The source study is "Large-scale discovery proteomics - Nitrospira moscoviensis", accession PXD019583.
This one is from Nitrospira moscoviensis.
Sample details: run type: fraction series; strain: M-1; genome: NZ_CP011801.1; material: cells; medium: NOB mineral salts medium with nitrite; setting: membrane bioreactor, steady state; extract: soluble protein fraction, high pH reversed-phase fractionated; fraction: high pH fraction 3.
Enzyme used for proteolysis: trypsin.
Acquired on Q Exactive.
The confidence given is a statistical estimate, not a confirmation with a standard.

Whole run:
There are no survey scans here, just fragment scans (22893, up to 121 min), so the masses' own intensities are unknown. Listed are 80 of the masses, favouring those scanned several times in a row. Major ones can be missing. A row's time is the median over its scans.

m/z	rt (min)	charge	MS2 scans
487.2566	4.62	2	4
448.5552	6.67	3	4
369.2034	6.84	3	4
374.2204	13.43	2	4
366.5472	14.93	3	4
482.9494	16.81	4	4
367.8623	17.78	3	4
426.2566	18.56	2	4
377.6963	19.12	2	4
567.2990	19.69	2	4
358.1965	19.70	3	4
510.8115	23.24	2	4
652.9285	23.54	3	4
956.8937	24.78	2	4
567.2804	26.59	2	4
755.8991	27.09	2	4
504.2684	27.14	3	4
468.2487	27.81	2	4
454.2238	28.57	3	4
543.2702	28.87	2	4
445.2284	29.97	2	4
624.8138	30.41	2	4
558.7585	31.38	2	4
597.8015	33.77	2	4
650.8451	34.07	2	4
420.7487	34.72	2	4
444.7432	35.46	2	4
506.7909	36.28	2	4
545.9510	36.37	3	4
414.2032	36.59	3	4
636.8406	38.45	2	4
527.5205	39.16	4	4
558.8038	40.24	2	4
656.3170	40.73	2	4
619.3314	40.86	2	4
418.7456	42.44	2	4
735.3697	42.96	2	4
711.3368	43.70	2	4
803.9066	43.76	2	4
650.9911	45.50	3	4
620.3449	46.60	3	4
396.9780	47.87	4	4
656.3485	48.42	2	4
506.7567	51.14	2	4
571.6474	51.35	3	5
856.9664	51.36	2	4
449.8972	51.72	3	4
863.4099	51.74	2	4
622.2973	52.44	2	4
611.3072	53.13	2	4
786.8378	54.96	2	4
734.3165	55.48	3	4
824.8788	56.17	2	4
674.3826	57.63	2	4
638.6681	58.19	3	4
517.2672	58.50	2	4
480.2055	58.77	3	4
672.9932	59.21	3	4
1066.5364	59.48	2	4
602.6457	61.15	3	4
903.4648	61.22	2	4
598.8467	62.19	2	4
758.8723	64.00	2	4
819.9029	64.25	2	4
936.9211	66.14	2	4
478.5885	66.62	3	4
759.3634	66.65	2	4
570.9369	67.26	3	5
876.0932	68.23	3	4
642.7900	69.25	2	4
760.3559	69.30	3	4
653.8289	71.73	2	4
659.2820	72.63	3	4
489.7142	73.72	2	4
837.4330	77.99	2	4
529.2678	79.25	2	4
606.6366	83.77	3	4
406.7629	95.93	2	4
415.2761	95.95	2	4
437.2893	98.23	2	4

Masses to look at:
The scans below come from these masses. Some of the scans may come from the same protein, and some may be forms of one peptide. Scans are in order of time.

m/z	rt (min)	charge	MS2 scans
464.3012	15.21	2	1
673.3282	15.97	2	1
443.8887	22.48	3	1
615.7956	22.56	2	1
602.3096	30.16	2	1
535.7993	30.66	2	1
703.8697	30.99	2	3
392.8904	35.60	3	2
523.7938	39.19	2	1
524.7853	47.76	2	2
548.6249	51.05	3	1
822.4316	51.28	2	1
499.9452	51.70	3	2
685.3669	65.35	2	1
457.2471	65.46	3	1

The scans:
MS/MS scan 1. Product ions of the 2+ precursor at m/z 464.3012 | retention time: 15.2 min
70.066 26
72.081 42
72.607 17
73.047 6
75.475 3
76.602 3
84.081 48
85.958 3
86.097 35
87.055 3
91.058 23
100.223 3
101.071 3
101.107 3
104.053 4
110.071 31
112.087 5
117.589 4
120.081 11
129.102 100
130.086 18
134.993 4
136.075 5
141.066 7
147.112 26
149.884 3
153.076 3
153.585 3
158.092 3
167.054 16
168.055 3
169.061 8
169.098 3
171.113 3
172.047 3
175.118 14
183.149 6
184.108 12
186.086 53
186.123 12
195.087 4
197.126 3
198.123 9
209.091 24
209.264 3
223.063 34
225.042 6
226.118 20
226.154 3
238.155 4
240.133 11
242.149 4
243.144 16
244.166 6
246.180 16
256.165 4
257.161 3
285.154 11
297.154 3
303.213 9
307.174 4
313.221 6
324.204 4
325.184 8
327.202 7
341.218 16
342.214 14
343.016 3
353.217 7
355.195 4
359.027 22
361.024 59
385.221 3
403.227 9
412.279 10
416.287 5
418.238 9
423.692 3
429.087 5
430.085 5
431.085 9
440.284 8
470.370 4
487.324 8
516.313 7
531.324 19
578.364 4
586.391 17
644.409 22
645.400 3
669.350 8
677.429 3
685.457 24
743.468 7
Fragment assignments:
147.112: y1
246.180: y2
416.287: y4
487.324: y5
244.166: y5^2
586.391: y6
685.457: y7
243.144: b2
342.214: b3
129.102: y1-H2O
130.086: y1-NH3
226.118: b2-NH3
324.204: b3-H2O
325.184: b3-NH3
87.055: a1
242.149: internal AGL
327.202: internal VVAG
341.218: internal VAGL
72.081: imm V
84.081: imm K-NH3
86.097: imm L/I
101.107: imm K
Best match: NKVVAGLVK
Probability correct: 0.99
Close rivals: nothing close

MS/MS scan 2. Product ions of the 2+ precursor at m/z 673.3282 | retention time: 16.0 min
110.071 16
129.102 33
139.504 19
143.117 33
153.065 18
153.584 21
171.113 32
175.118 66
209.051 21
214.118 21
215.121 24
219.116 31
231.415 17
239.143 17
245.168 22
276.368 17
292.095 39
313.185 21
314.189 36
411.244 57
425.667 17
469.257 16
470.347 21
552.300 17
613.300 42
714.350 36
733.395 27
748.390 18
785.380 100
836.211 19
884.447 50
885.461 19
Fragment assignments:
175.118: y1
411.244: y3
613.300: y5
714.350: y6
785.380: y7
884.447: y8
171.113: b2
143.117: a2
292.095: internal GSM(ox)
110.071: imm H
Best match: VAGSM(ox)VATSDVHR
Probability correct: 0.99
Close rivals: nothing close

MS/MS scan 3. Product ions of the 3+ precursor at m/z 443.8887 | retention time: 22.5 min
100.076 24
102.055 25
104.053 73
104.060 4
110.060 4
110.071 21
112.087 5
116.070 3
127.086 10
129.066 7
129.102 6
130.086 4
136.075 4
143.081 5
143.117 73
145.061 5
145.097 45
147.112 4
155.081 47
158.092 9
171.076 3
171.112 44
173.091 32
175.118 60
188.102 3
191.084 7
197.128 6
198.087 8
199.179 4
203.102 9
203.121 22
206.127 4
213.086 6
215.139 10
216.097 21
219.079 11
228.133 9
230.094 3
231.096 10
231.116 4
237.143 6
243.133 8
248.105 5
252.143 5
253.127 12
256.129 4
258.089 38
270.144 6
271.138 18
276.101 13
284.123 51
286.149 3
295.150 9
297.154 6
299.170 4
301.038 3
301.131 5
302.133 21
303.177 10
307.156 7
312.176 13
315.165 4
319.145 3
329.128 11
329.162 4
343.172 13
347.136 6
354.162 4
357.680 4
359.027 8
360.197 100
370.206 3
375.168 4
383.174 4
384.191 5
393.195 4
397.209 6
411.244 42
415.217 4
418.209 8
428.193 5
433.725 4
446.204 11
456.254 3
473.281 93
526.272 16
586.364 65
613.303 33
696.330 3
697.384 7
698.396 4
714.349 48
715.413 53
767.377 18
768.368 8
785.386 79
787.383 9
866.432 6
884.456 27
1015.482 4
Compared with scan 2, the neutral mass is about 16.00 Da lighter. The peaks in common include scan 2's b2, y1, y3, y5, y6, y7 and y8.
Fragment assignments:
175.118: y1
312.176: y2
411.244: y3
206.127: y3^2
526.272: y4
613.303: y5
307.156: y5^2
714.349: y6
357.680: y6^2
785.386: y7
393.195: y7^2
884.456: y8
171.112: b2
228.133: b3
315.165: b4
446.204: b5
158.092: y1-NH3
295.150: y2-NH3
767.377: y7-H2O
384.191: y7-H2O^2
433.725: y8-H2O^2
297.154: b4-H2O
428.193: b5-H2O
143.117: a2
418.209: a5
198.087: internal AGS-H2O
216.097: internal AGS
258.089: internal GSM-H2O
276.101: internal GSM
347.136: internal AGSM
375.168: internal GSMV
104.053: imm M
110.071: imm H
112.087: imm R-NH3
Best match: VAGSMVATSDVHR
Probability correct: 0.99
Close rivals: nothing close
Another precursor seems to contribute: ATELLGGAR, 2+, precursor 444.25. Ions: b2 173.091, b3 302.133, y3 303.177, y4 360.197, b4 415.217, y5 473.281, y6 586.364

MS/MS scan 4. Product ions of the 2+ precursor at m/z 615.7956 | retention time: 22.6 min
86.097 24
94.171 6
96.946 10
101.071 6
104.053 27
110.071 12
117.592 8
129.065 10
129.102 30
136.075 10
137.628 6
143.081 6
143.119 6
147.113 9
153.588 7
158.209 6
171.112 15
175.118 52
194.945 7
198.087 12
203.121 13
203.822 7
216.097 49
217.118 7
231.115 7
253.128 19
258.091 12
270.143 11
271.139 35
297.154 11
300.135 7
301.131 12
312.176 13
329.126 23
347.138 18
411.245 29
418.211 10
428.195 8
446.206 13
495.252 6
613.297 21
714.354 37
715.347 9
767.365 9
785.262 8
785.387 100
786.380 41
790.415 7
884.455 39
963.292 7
Relative to scan 3, this peptide measures about 99.07 Da lighter. The peaks in common include scan 3's y1, y2, y3, y5, y6, y7 and y8. Moved by the same mass: that scan's b3 to 129.065 (b2 here), b4 to 216.097 (b3 here), b5 to 347.138 (b4 here).
Fragment assignments:
175.118: y1
312.176: y2
411.245: y3
613.297: y5
714.354: y6
785.387: y7
884.455: y8
129.065: b2
216.097: b3
347.138: b4
446.206: b5
198.087: b3-H2O
329.126: b4-H2O
428.195: b5-H2O
101.071: a2
418.211: a5
143.119: internal VA-CO
171.112: internal VA
203.121: internal MV-CO
231.115: internal MV
104.053: imm M
110.071: imm H
Best match: AGSMVATSDVHR
Probability correct: 0.99
Close rivals: nothing close

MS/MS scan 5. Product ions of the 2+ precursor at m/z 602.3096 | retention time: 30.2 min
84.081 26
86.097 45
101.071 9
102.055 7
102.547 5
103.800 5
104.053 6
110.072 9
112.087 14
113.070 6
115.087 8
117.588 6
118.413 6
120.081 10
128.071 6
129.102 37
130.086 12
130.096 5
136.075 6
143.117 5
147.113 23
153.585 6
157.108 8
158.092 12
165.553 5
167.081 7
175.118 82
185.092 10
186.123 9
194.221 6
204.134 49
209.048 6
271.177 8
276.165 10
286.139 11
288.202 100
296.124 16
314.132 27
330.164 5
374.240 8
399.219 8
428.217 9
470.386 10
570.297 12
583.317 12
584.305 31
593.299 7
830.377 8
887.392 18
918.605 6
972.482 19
Fragment assignments:
147.113: y1
204.134: y2
374.240: y4
570.297: b6
830.377: b8
887.392: b9
129.102: y1-H2O
130.086: y1-NH3
186.123: y2-H2O
972.482: y10-H2O
593.299: precursor-H2O^2
84.081: imm K-NH3
86.097: imm L/I
102.055: imm E
104.053: imm M
112.087: imm R-NH3
Best match: RGGLGEMEGIGK
Probability correct: 0.90
Close rivals: nothing close

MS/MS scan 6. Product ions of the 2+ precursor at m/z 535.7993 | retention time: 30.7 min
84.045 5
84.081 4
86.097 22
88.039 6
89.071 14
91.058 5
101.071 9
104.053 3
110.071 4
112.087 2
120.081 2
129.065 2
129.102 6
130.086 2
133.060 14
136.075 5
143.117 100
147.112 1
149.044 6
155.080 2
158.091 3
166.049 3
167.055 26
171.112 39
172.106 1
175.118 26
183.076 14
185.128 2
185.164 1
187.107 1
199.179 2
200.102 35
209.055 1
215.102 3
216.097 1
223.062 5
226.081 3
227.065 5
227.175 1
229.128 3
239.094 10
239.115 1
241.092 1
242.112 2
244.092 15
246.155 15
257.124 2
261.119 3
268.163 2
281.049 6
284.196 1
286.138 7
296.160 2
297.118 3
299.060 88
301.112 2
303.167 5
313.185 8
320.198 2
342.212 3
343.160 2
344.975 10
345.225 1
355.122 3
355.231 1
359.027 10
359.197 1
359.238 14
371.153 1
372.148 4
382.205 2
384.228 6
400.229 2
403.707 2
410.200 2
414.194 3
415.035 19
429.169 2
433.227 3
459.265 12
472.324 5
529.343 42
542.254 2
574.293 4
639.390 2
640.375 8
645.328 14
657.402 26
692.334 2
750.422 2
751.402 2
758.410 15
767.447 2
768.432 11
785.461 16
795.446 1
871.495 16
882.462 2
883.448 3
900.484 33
Fragment assignments:
175.118: y1
246.155: y2
359.238: y3
472.324: y4
529.343: y5
657.402: y6
785.461: y7
900.484: y8
171.112: b2
286.138: b3
414.194: b4
542.254: b5
158.091: y1-NH3
229.128: y2-NH3
342.212: y3-NH3
640.375: y6-NH3
768.432: y7-NH3
143.117: a2
185.128: internal LA
187.107: internal VD-CO
199.179: internal LL-CO
215.102: internal VD
216.097: internal DQ-CO
227.175: internal LL
244.092: internal DQ
257.124: internal QQ
284.196: internal GLL
343.160: internal VDQ
355.231: internal GLLA
372.148: internal DQQ
429.169: internal DQQG
84.045: imm Q-NH3
86.097: imm L/I
88.039: imm D
101.071: imm Q
112.087: imm R-NH3
Best match: AVDQQGLLAR
Probability correct: 0.99
Close rivals: nothing close

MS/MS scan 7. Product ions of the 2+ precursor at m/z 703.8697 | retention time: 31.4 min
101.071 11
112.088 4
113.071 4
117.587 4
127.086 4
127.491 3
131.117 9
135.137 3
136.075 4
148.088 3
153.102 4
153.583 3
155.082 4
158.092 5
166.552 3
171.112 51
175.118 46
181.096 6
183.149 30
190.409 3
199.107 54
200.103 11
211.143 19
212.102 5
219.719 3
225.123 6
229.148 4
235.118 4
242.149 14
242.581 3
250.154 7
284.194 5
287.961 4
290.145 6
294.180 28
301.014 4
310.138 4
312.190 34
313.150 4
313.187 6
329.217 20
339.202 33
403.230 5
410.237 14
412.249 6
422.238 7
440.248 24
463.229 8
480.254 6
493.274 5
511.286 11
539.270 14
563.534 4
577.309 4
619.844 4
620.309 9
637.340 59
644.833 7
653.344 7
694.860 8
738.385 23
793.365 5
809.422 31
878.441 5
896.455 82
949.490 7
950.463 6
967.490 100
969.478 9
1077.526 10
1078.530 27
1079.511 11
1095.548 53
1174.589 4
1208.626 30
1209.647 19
Fragment assignments:
175.118: y1
290.145: y2
403.230: y3
637.340: y5
738.385: y6
809.422: y7
896.455: y8
967.490: y9
1095.548: y10
1208.626: y11
653.344: y12^2
199.107: b2
312.190: b3
440.248: b4
511.286: b5
158.092: y1-NH3
620.309: y5-NH3
878.441: y8-H2O
950.463: y9-NH3
1078.530: y10-NH3
539.270: y10-H2O^2
644.833: y12-NH3^2
181.096: b2-H2O
294.180: b3-H2O
422.238: b4-H2O
493.274: b5-H2O
171.112: a2
284.194: a3
694.860: precursor-H2O^2
183.149: internal PL-CO
200.103: internal QA
211.143: internal PL
235.118: internal PH
242.149: internal LQ
313.187: internal LQA
339.202: internal PLQ
410.237: internal PLQA
463.229: internal PHLD
101.071: imm Q
112.088: imm R-NH3
Best match: TPLQASATPHLDR
Probability correct: 0.99
Close rivals: nothing close

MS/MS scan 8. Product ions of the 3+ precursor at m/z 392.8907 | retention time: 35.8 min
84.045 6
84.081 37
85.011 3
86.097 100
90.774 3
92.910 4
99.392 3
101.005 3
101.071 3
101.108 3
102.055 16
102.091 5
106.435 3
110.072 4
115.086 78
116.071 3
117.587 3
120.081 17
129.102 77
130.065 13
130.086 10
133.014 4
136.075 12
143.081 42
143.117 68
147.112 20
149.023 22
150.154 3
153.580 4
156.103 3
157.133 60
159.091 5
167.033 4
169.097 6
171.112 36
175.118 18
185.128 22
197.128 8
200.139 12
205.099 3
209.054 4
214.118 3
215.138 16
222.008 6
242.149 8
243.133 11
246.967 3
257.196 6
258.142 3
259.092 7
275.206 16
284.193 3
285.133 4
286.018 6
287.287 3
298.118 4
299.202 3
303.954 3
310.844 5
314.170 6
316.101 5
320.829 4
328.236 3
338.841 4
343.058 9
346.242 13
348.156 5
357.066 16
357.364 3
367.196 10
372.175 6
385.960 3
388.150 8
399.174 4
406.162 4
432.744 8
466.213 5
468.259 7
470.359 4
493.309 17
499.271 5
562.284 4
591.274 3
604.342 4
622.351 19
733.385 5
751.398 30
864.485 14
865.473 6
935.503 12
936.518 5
Fragment assignments:
147.112: y1
275.206: y2
346.242: y3
493.309: y4
622.351: y5
751.398: y6
864.485: y7
432.744: y7^2
935.503: y8
468.259: y8^2
143.081: b2
242.149: b3
129.102: y1-H2O
130.086: y1-NH3
257.196: y2-H2O
604.342: y5-H2O
733.385: y6-H2O
367.196: y6-H2O^2
115.086: a2
284.193: internal VAL
314.170: internal ALE
348.156: internal EFA
372.175: internal LEE
388.150: internal EEF-H2O
406.162: internal EEF
84.045: imm E-H2O
84.081: imm K-NH3
86.097: imm L/I
101.108: imm K
102.055: imm E
120.081: imm F
Best match: AAVALEEFAKK
Probability correct: 0.99
Close rivals: nothing close

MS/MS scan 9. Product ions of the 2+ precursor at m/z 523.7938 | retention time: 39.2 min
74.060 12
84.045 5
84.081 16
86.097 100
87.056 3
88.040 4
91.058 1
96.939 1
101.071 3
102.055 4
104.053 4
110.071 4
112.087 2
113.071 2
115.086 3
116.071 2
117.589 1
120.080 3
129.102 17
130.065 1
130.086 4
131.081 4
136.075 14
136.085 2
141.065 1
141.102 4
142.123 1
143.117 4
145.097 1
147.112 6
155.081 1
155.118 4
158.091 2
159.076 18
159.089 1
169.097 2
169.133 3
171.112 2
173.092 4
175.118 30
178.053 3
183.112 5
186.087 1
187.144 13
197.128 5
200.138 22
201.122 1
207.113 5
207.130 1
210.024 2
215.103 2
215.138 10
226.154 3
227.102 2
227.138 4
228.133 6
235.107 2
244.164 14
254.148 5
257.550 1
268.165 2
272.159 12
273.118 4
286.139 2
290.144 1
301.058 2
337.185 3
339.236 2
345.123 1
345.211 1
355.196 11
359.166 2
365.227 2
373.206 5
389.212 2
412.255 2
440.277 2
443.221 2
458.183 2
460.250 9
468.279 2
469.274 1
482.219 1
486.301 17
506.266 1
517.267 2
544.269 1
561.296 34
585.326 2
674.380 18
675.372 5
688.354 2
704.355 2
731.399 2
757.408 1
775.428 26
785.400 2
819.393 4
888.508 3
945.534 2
Fragment assignments:
175.118: y1
290.144: y2
389.212: y3
460.250: y4
561.296: y5
674.380: y6
775.428: y7
888.508: y8
945.534: y9
159.076: b2
272.159: b3
373.206: b4
158.091: y1-NH3
273.118: y2-NH3
443.221: y4-NH3
544.269: y5-NH3
141.065: b2-H2O
254.148: b3-H2O
355.196: b4-H2O
468.279: b5-H2O
74.060: a1
131.081: a2
244.164: a3
345.211: a4
143.117: internal GL-CO
145.097: internal TA-CO
155.081: internal TA-H2O
171.112: internal GL
173.092: internal TA
187.144: internal LT-CO
197.128: internal LT-H2O
215.103: internal VD
215.138: internal LT
286.139: internal AVD
86.097: imm L/I
88.040: imm D
112.087: imm R-NH3
Best match: TGLTITAVDR
Probability correct: 0.99
Close rivals: nothing close

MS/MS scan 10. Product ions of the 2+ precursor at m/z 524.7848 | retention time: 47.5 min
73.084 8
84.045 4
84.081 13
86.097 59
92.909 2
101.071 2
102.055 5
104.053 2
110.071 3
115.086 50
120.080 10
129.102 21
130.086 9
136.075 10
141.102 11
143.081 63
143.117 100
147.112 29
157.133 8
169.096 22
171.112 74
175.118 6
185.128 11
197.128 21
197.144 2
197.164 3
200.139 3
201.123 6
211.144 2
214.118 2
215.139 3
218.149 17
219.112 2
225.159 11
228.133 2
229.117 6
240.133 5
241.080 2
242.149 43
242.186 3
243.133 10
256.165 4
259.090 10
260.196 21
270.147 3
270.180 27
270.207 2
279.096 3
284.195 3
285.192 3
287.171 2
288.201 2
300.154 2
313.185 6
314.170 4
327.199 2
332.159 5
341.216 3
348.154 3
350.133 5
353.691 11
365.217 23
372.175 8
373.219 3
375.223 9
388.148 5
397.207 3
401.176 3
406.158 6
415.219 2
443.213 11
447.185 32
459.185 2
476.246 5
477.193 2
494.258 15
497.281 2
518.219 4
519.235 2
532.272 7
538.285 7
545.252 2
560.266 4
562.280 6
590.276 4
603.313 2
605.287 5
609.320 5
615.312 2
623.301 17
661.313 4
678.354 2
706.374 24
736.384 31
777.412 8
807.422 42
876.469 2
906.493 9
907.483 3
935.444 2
Compared with scan 8, the neutral mass is about 128.10 Da lighter. Recurring here: scan 8's b2, b3 and y1. Moved by the same mass: that scan's y3 to 218.149 (y2 here), y4 to 365.217 (y3 here), y5 to 494.258 (y4 here), y6 to 623.301 (y5 here), y7 to 736.384 (y6 here).
Fragment assignments:
147.112: y1
218.149: y2
365.217: y3
494.258: y4
623.301: y5
736.384: y6
807.422: y7
906.493: y8
143.081: b2
242.149: b3
313.185: b4
129.102: y1-H2O
130.086: y1-NH3
200.139: y2-H2O
201.123: y2-NH3
476.246: y4-H2O
605.287: y5-H2O
115.086: a2
285.192: a4
284.195: internal VAL
314.170: internal ALE
348.154: internal EFA
372.175: internal LEE
388.148: internal EEF-H2O
406.158: internal EEF
443.213: internal ALEE
477.193: internal EEFA
84.045: imm E-H2O
84.081: imm K-NH3
86.097: imm L/I
102.055: imm E
120.080: imm F
Best match: AAVALEEFAK
Probability correct: 0.99
Close rivals: nothing close
Another precursor seems to contribute: GLVAPAYDLK, 2+, precursor 523.80. Ions: b2 171.112, y2 260.196, b3 270.180, b4 341.216, y3 375.223, y4 538.285, y5 609.320, y6 706.374, y7 777.412

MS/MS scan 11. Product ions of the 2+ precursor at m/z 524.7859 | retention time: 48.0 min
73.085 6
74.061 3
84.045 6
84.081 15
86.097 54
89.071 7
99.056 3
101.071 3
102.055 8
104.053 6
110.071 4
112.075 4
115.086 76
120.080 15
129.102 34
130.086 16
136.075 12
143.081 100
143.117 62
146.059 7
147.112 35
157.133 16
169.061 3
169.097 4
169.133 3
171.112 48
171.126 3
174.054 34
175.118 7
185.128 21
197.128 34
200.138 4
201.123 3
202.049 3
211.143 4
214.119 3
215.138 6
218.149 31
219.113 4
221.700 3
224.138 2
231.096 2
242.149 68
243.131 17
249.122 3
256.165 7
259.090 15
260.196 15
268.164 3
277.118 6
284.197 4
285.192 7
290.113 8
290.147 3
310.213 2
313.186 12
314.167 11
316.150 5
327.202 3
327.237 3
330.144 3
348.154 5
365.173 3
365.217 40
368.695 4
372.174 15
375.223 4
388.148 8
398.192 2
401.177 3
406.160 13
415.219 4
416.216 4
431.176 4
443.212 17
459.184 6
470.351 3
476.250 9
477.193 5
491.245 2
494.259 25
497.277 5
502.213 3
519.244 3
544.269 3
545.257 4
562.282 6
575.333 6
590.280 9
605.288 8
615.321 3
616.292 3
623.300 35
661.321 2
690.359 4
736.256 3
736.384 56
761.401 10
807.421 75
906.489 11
Same precursor as scan 10 and at about the same time. Recurring here: that scan's y1, y2, y3, y4, y5, y6, y7 and y8.
Fragment assignments:
147.112: y1
218.149: y2
365.217: y3
494.259: y4
623.300: y5
736.384: y6
368.695: y6^2
807.421: y7
906.489: y8
143.081: b2
242.149: b3
313.186: b4
129.102: y1-H2O
130.086: y1-NH3
200.138: y2-H2O
201.123: y2-NH3
476.250: y4-H2O
605.288: y5-H2O
224.138: b3-H2O
115.086: a2
285.192: a4
143.117: internal AV-CO
157.133: internal AL-CO
171.112: internal AV
185.128: internal AL
215.138: internal LE-CO
219.113: internal FA
231.096: internal EE-CO
243.131: internal LE
249.122: internal EF-CO
259.090: internal EE
277.118: internal EF
284.197: internal VAL
314.167: internal ALE
330.144: internal EFA-H2O
348.154: internal EFA
372.174: internal LEE
388.148: internal EEF-H2O
406.160: internal EEF
443.212: internal ALEE
477.193: internal EEFA
519.244: internal LEEF
84.045: imm E-H2O
84.081: imm K-NH3
86.097: imm L/I
102.055: imm E
120.080: imm F
Best match: AAVALEEFAK
Probability correct: 0.99
Close rivals: nothing close

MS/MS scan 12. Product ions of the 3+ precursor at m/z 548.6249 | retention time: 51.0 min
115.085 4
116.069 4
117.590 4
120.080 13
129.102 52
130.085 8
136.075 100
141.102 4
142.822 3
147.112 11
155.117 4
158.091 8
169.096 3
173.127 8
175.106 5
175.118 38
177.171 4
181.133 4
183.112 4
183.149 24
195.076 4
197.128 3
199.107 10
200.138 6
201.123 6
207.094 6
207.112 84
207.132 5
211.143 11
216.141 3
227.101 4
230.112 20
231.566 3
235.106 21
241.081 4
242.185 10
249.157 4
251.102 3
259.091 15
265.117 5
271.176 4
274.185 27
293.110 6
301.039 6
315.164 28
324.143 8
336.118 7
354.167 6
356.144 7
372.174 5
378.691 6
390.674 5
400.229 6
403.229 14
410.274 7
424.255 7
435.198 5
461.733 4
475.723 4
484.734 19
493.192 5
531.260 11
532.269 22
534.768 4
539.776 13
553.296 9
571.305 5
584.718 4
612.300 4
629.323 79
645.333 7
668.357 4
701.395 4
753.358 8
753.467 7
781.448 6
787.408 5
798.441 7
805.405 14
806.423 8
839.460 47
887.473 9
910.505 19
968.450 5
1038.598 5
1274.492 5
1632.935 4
Fragment assignments:
175.118: y1
274.185: y2
403.229: y3
532.269: y4
629.323: y5
315.164: y5^2
839.460: y7
910.505: y8
1038.598: y9
235.106: b2
493.192: b4
805.405: b7
158.091: y1-NH3
612.300: y5-NH3
207.112: a2
141.102: internal AP-CO
169.096: internal AP
183.149: internal PL-CO
199.107: internal PE-CO
200.138: internal KA
211.143: internal PL
227.101: internal PE
241.081: internal EE-H2O
242.185: internal LK
259.091: internal EE
265.117: internal YE-CO
293.110: internal YE
354.167: internal EEL-H2O
356.144: internal PEE
372.174: internal EEL
410.274: internal LKAP
136.075: imm Y
Best match: AYEELKAPLPEEVR
Probability correct: 0.99
Close rivals: nothing close

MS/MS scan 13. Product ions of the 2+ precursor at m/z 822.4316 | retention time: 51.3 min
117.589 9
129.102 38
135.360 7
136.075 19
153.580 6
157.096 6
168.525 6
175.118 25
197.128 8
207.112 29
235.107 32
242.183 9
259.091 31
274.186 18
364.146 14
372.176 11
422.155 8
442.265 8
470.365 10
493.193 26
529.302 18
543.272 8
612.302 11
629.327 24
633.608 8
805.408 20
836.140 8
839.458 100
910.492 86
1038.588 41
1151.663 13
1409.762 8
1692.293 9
Same neutral mass as scan 12, at another charge and at about the same time. Shared peaks include scan 12's b4, b7, y1, y2, y5, y7, y8 and y9.
Fragment assignments:
175.118: y1
274.186: y2
629.327: y5
839.458: y7
910.492: y8
1038.588: y9
1151.663: y10
1409.762: y12
235.107: b2
364.146: b3
493.193: b4
805.408: b7
612.302: y5-NH3
207.112: a2
242.183: internal LK
259.091: internal EE
372.176: internal EEL
422.155: internal YEE
442.265: internal ELKA
136.075: imm Y
Best match: AYEELKAPLPEEVR
Probability correct: 0.99
Close rivals: nothing close

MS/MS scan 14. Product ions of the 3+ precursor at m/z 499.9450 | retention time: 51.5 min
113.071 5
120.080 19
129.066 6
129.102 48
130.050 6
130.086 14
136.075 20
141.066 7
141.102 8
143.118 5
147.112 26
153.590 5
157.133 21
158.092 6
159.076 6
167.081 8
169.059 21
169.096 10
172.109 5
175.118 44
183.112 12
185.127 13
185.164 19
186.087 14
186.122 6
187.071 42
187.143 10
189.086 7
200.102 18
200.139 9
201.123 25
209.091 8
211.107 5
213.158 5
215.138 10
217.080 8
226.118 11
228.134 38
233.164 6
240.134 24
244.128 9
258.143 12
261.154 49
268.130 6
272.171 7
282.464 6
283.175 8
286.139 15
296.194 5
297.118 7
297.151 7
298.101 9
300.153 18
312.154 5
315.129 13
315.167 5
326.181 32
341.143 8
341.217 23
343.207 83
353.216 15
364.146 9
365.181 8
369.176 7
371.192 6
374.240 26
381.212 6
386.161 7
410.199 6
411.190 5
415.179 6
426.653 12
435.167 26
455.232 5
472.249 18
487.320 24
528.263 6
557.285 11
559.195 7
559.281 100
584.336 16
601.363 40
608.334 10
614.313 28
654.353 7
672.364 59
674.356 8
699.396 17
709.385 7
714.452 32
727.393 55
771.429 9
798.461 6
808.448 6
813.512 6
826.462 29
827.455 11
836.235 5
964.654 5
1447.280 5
Fragment assignments:
175.118: y1
343.207: y3
172.109: y3^2
472.249: y4
559.281: y5
672.364: y6
771.429: y7
200.139: b2
315.167: b3
557.285: b5
614.313: b6
727.393: b7
826.462: b8
158.092: y1-NH3
326.181: y3-NH3
654.353: y6-H2O
183.112: b2-NH3
297.151: b3-H2O
709.385: b7-H2O
808.448: b8-H2O
699.396: a7
300.153: internal ELG
415.179: internal DELG
Best match: KADELGLVLSEPAR
Probability correct: 0.99
Close rivals: nothing close
Another precursor seems to contribute: EGVINLLNK, 2+, precursor 500.29. Ions: y1 147.112, b2 187.071, y2 261.154, b3 286.139, y3 374.240, y4 487.320, y5 601.363, y6 714.452, y7 813.512

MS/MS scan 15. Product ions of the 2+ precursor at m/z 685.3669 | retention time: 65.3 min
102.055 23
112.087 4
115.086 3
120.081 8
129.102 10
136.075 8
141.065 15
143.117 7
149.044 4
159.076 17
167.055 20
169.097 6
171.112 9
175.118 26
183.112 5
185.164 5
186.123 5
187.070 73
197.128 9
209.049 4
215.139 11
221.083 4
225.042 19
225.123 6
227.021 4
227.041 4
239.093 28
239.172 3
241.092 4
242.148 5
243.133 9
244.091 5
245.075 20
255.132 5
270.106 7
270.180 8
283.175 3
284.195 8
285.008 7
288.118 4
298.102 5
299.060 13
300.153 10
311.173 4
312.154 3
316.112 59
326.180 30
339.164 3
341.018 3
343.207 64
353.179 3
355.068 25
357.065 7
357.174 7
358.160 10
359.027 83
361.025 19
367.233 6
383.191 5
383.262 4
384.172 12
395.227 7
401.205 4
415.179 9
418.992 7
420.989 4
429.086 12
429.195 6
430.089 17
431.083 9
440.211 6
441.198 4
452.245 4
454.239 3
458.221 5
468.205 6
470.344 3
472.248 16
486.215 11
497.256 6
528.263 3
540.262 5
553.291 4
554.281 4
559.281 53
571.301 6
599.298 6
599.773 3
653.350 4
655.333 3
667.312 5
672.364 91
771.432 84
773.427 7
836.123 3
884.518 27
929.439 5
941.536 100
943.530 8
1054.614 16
Compared with scan 14, the neutral mass is about 128.09 Da lighter. Shared peaks include scan 14's y1, y3, y4, y5, y6 and y7. Shifted by that mass: scan 14's b3 to 187.070 (b2 here), b5 to 429.195 (b4 here), b6 to 486.215 (b5 here), b7 to 599.298 (b6 here).
Fragment assignments:
175.118: y1
343.207: y3
472.248: y4
559.281: y5
672.364: y6
771.432: y7
884.518: y8
941.536: y9
1054.614: y10
187.070: b2
316.112: b3
429.195: b4
486.215: b5
599.298: b6
326.180: y3-NH3
454.239: y4-H2O
655.333: y6-NH3
298.102: b3-H2O
468.205: b5-H2O
159.076: a2
288.118: a3
458.221: a5
571.301: a6
143.117: internal LG-CO
169.097: internal PA
171.112: internal LG
215.139: internal EL-CO
225.123: internal EL-H2O
243.133: internal EL
245.075: internal DE
270.180: internal GLV
284.195: internal LGL
300.153: internal ELG
358.160: internal DEL
383.262: internal LGLV
415.179: internal DELG
102.055: imm E
112.087: imm R-NH3
Best match: ADELGLVLSEPAR
Probability correct: 0.99
Close rivals: nothing close

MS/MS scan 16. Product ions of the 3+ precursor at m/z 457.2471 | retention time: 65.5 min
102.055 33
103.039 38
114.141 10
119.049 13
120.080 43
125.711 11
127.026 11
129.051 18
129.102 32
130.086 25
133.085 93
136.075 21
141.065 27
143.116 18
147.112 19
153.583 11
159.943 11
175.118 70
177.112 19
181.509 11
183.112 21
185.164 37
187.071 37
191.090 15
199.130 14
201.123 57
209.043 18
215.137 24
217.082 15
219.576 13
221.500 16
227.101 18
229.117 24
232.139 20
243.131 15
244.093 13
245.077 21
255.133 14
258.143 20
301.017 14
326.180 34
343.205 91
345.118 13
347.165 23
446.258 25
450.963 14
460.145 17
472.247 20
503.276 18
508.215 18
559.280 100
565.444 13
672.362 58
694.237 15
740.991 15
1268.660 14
The same neutral mass as scan 15, in a different charge state and at about the same time. Shared peaks include scan 15's b2, y1, y3, y4, y5 and y6.
Fragment assignments:
175.118: y1
343.205: y3
472.247: y4
559.280: y5
672.362: y6
187.071: b2
326.180: y3-NH3
102.055: imm E
Best match: ADELGLVLSEPAR
Probability correct: 0.99
Close rivals: nothing close

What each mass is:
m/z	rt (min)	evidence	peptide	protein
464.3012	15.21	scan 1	NKVVAGLVK	lpd
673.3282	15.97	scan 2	VAGSM(ox)VATSDVHR	apgM
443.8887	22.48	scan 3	VAGSMVATSDVHR	apgM
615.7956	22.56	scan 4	AGSMVATSDVHR	apgM
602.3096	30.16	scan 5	RGGLGEMEGIGK	Putative DNA polymerase IV, family X (N-terminal) (A0A0K2GGJ0)
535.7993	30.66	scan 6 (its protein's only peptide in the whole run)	AVDQQGLLAR	recR (rests on one peptide)
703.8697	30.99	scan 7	TPLQASATPHLDR	apgM
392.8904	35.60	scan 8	AAVALEEFAKK	apgM
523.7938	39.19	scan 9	TGLTITAVDR	lpd
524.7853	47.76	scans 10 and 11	AAVALEEFAK	apgM
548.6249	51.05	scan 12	AYEELKAPLPEEVR	Putative DNA polymerase IV, family X (N-terminal) (A0A0K2GGJ0)
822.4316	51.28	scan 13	AYEELKAPLPEEVR	Putative DNA polymerase IV, family X (N-terminal) (A0A0K2GGJ0)
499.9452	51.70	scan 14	KADELGLVLSEPAR	lpd
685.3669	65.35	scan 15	ADELGLVLSEPAR	lpd
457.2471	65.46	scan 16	ADELGLVLSEPAR	lpd

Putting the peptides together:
- Scans 1, 9, 14, 15 and 16: 4 peptides of Dihydrolipoyl dehydrogenase (lpd, A0A0K2GBB3). These scans cover residues 65-78, 89-97 and 234-243 of its 477 residues.
- Scans 2, 3, 4, 7, 8, 10 and 11: 5 peptides of Putative 2,3-bisphosphoglycerate-independent phosphoglycerate mutase (apgM, A0A0K2GIS0). These scans cover residues 23-35, 248-260 and 285-295 of its 403 residues.
- Scans 5, 12 and 13: 2 peptides of Putative DNA polymerase IV, family X (N-terminal) (NITMOv2_3557, A0A0K2GGJ0). These scans cover residues 58-69 and 86-99 of its 162 residues.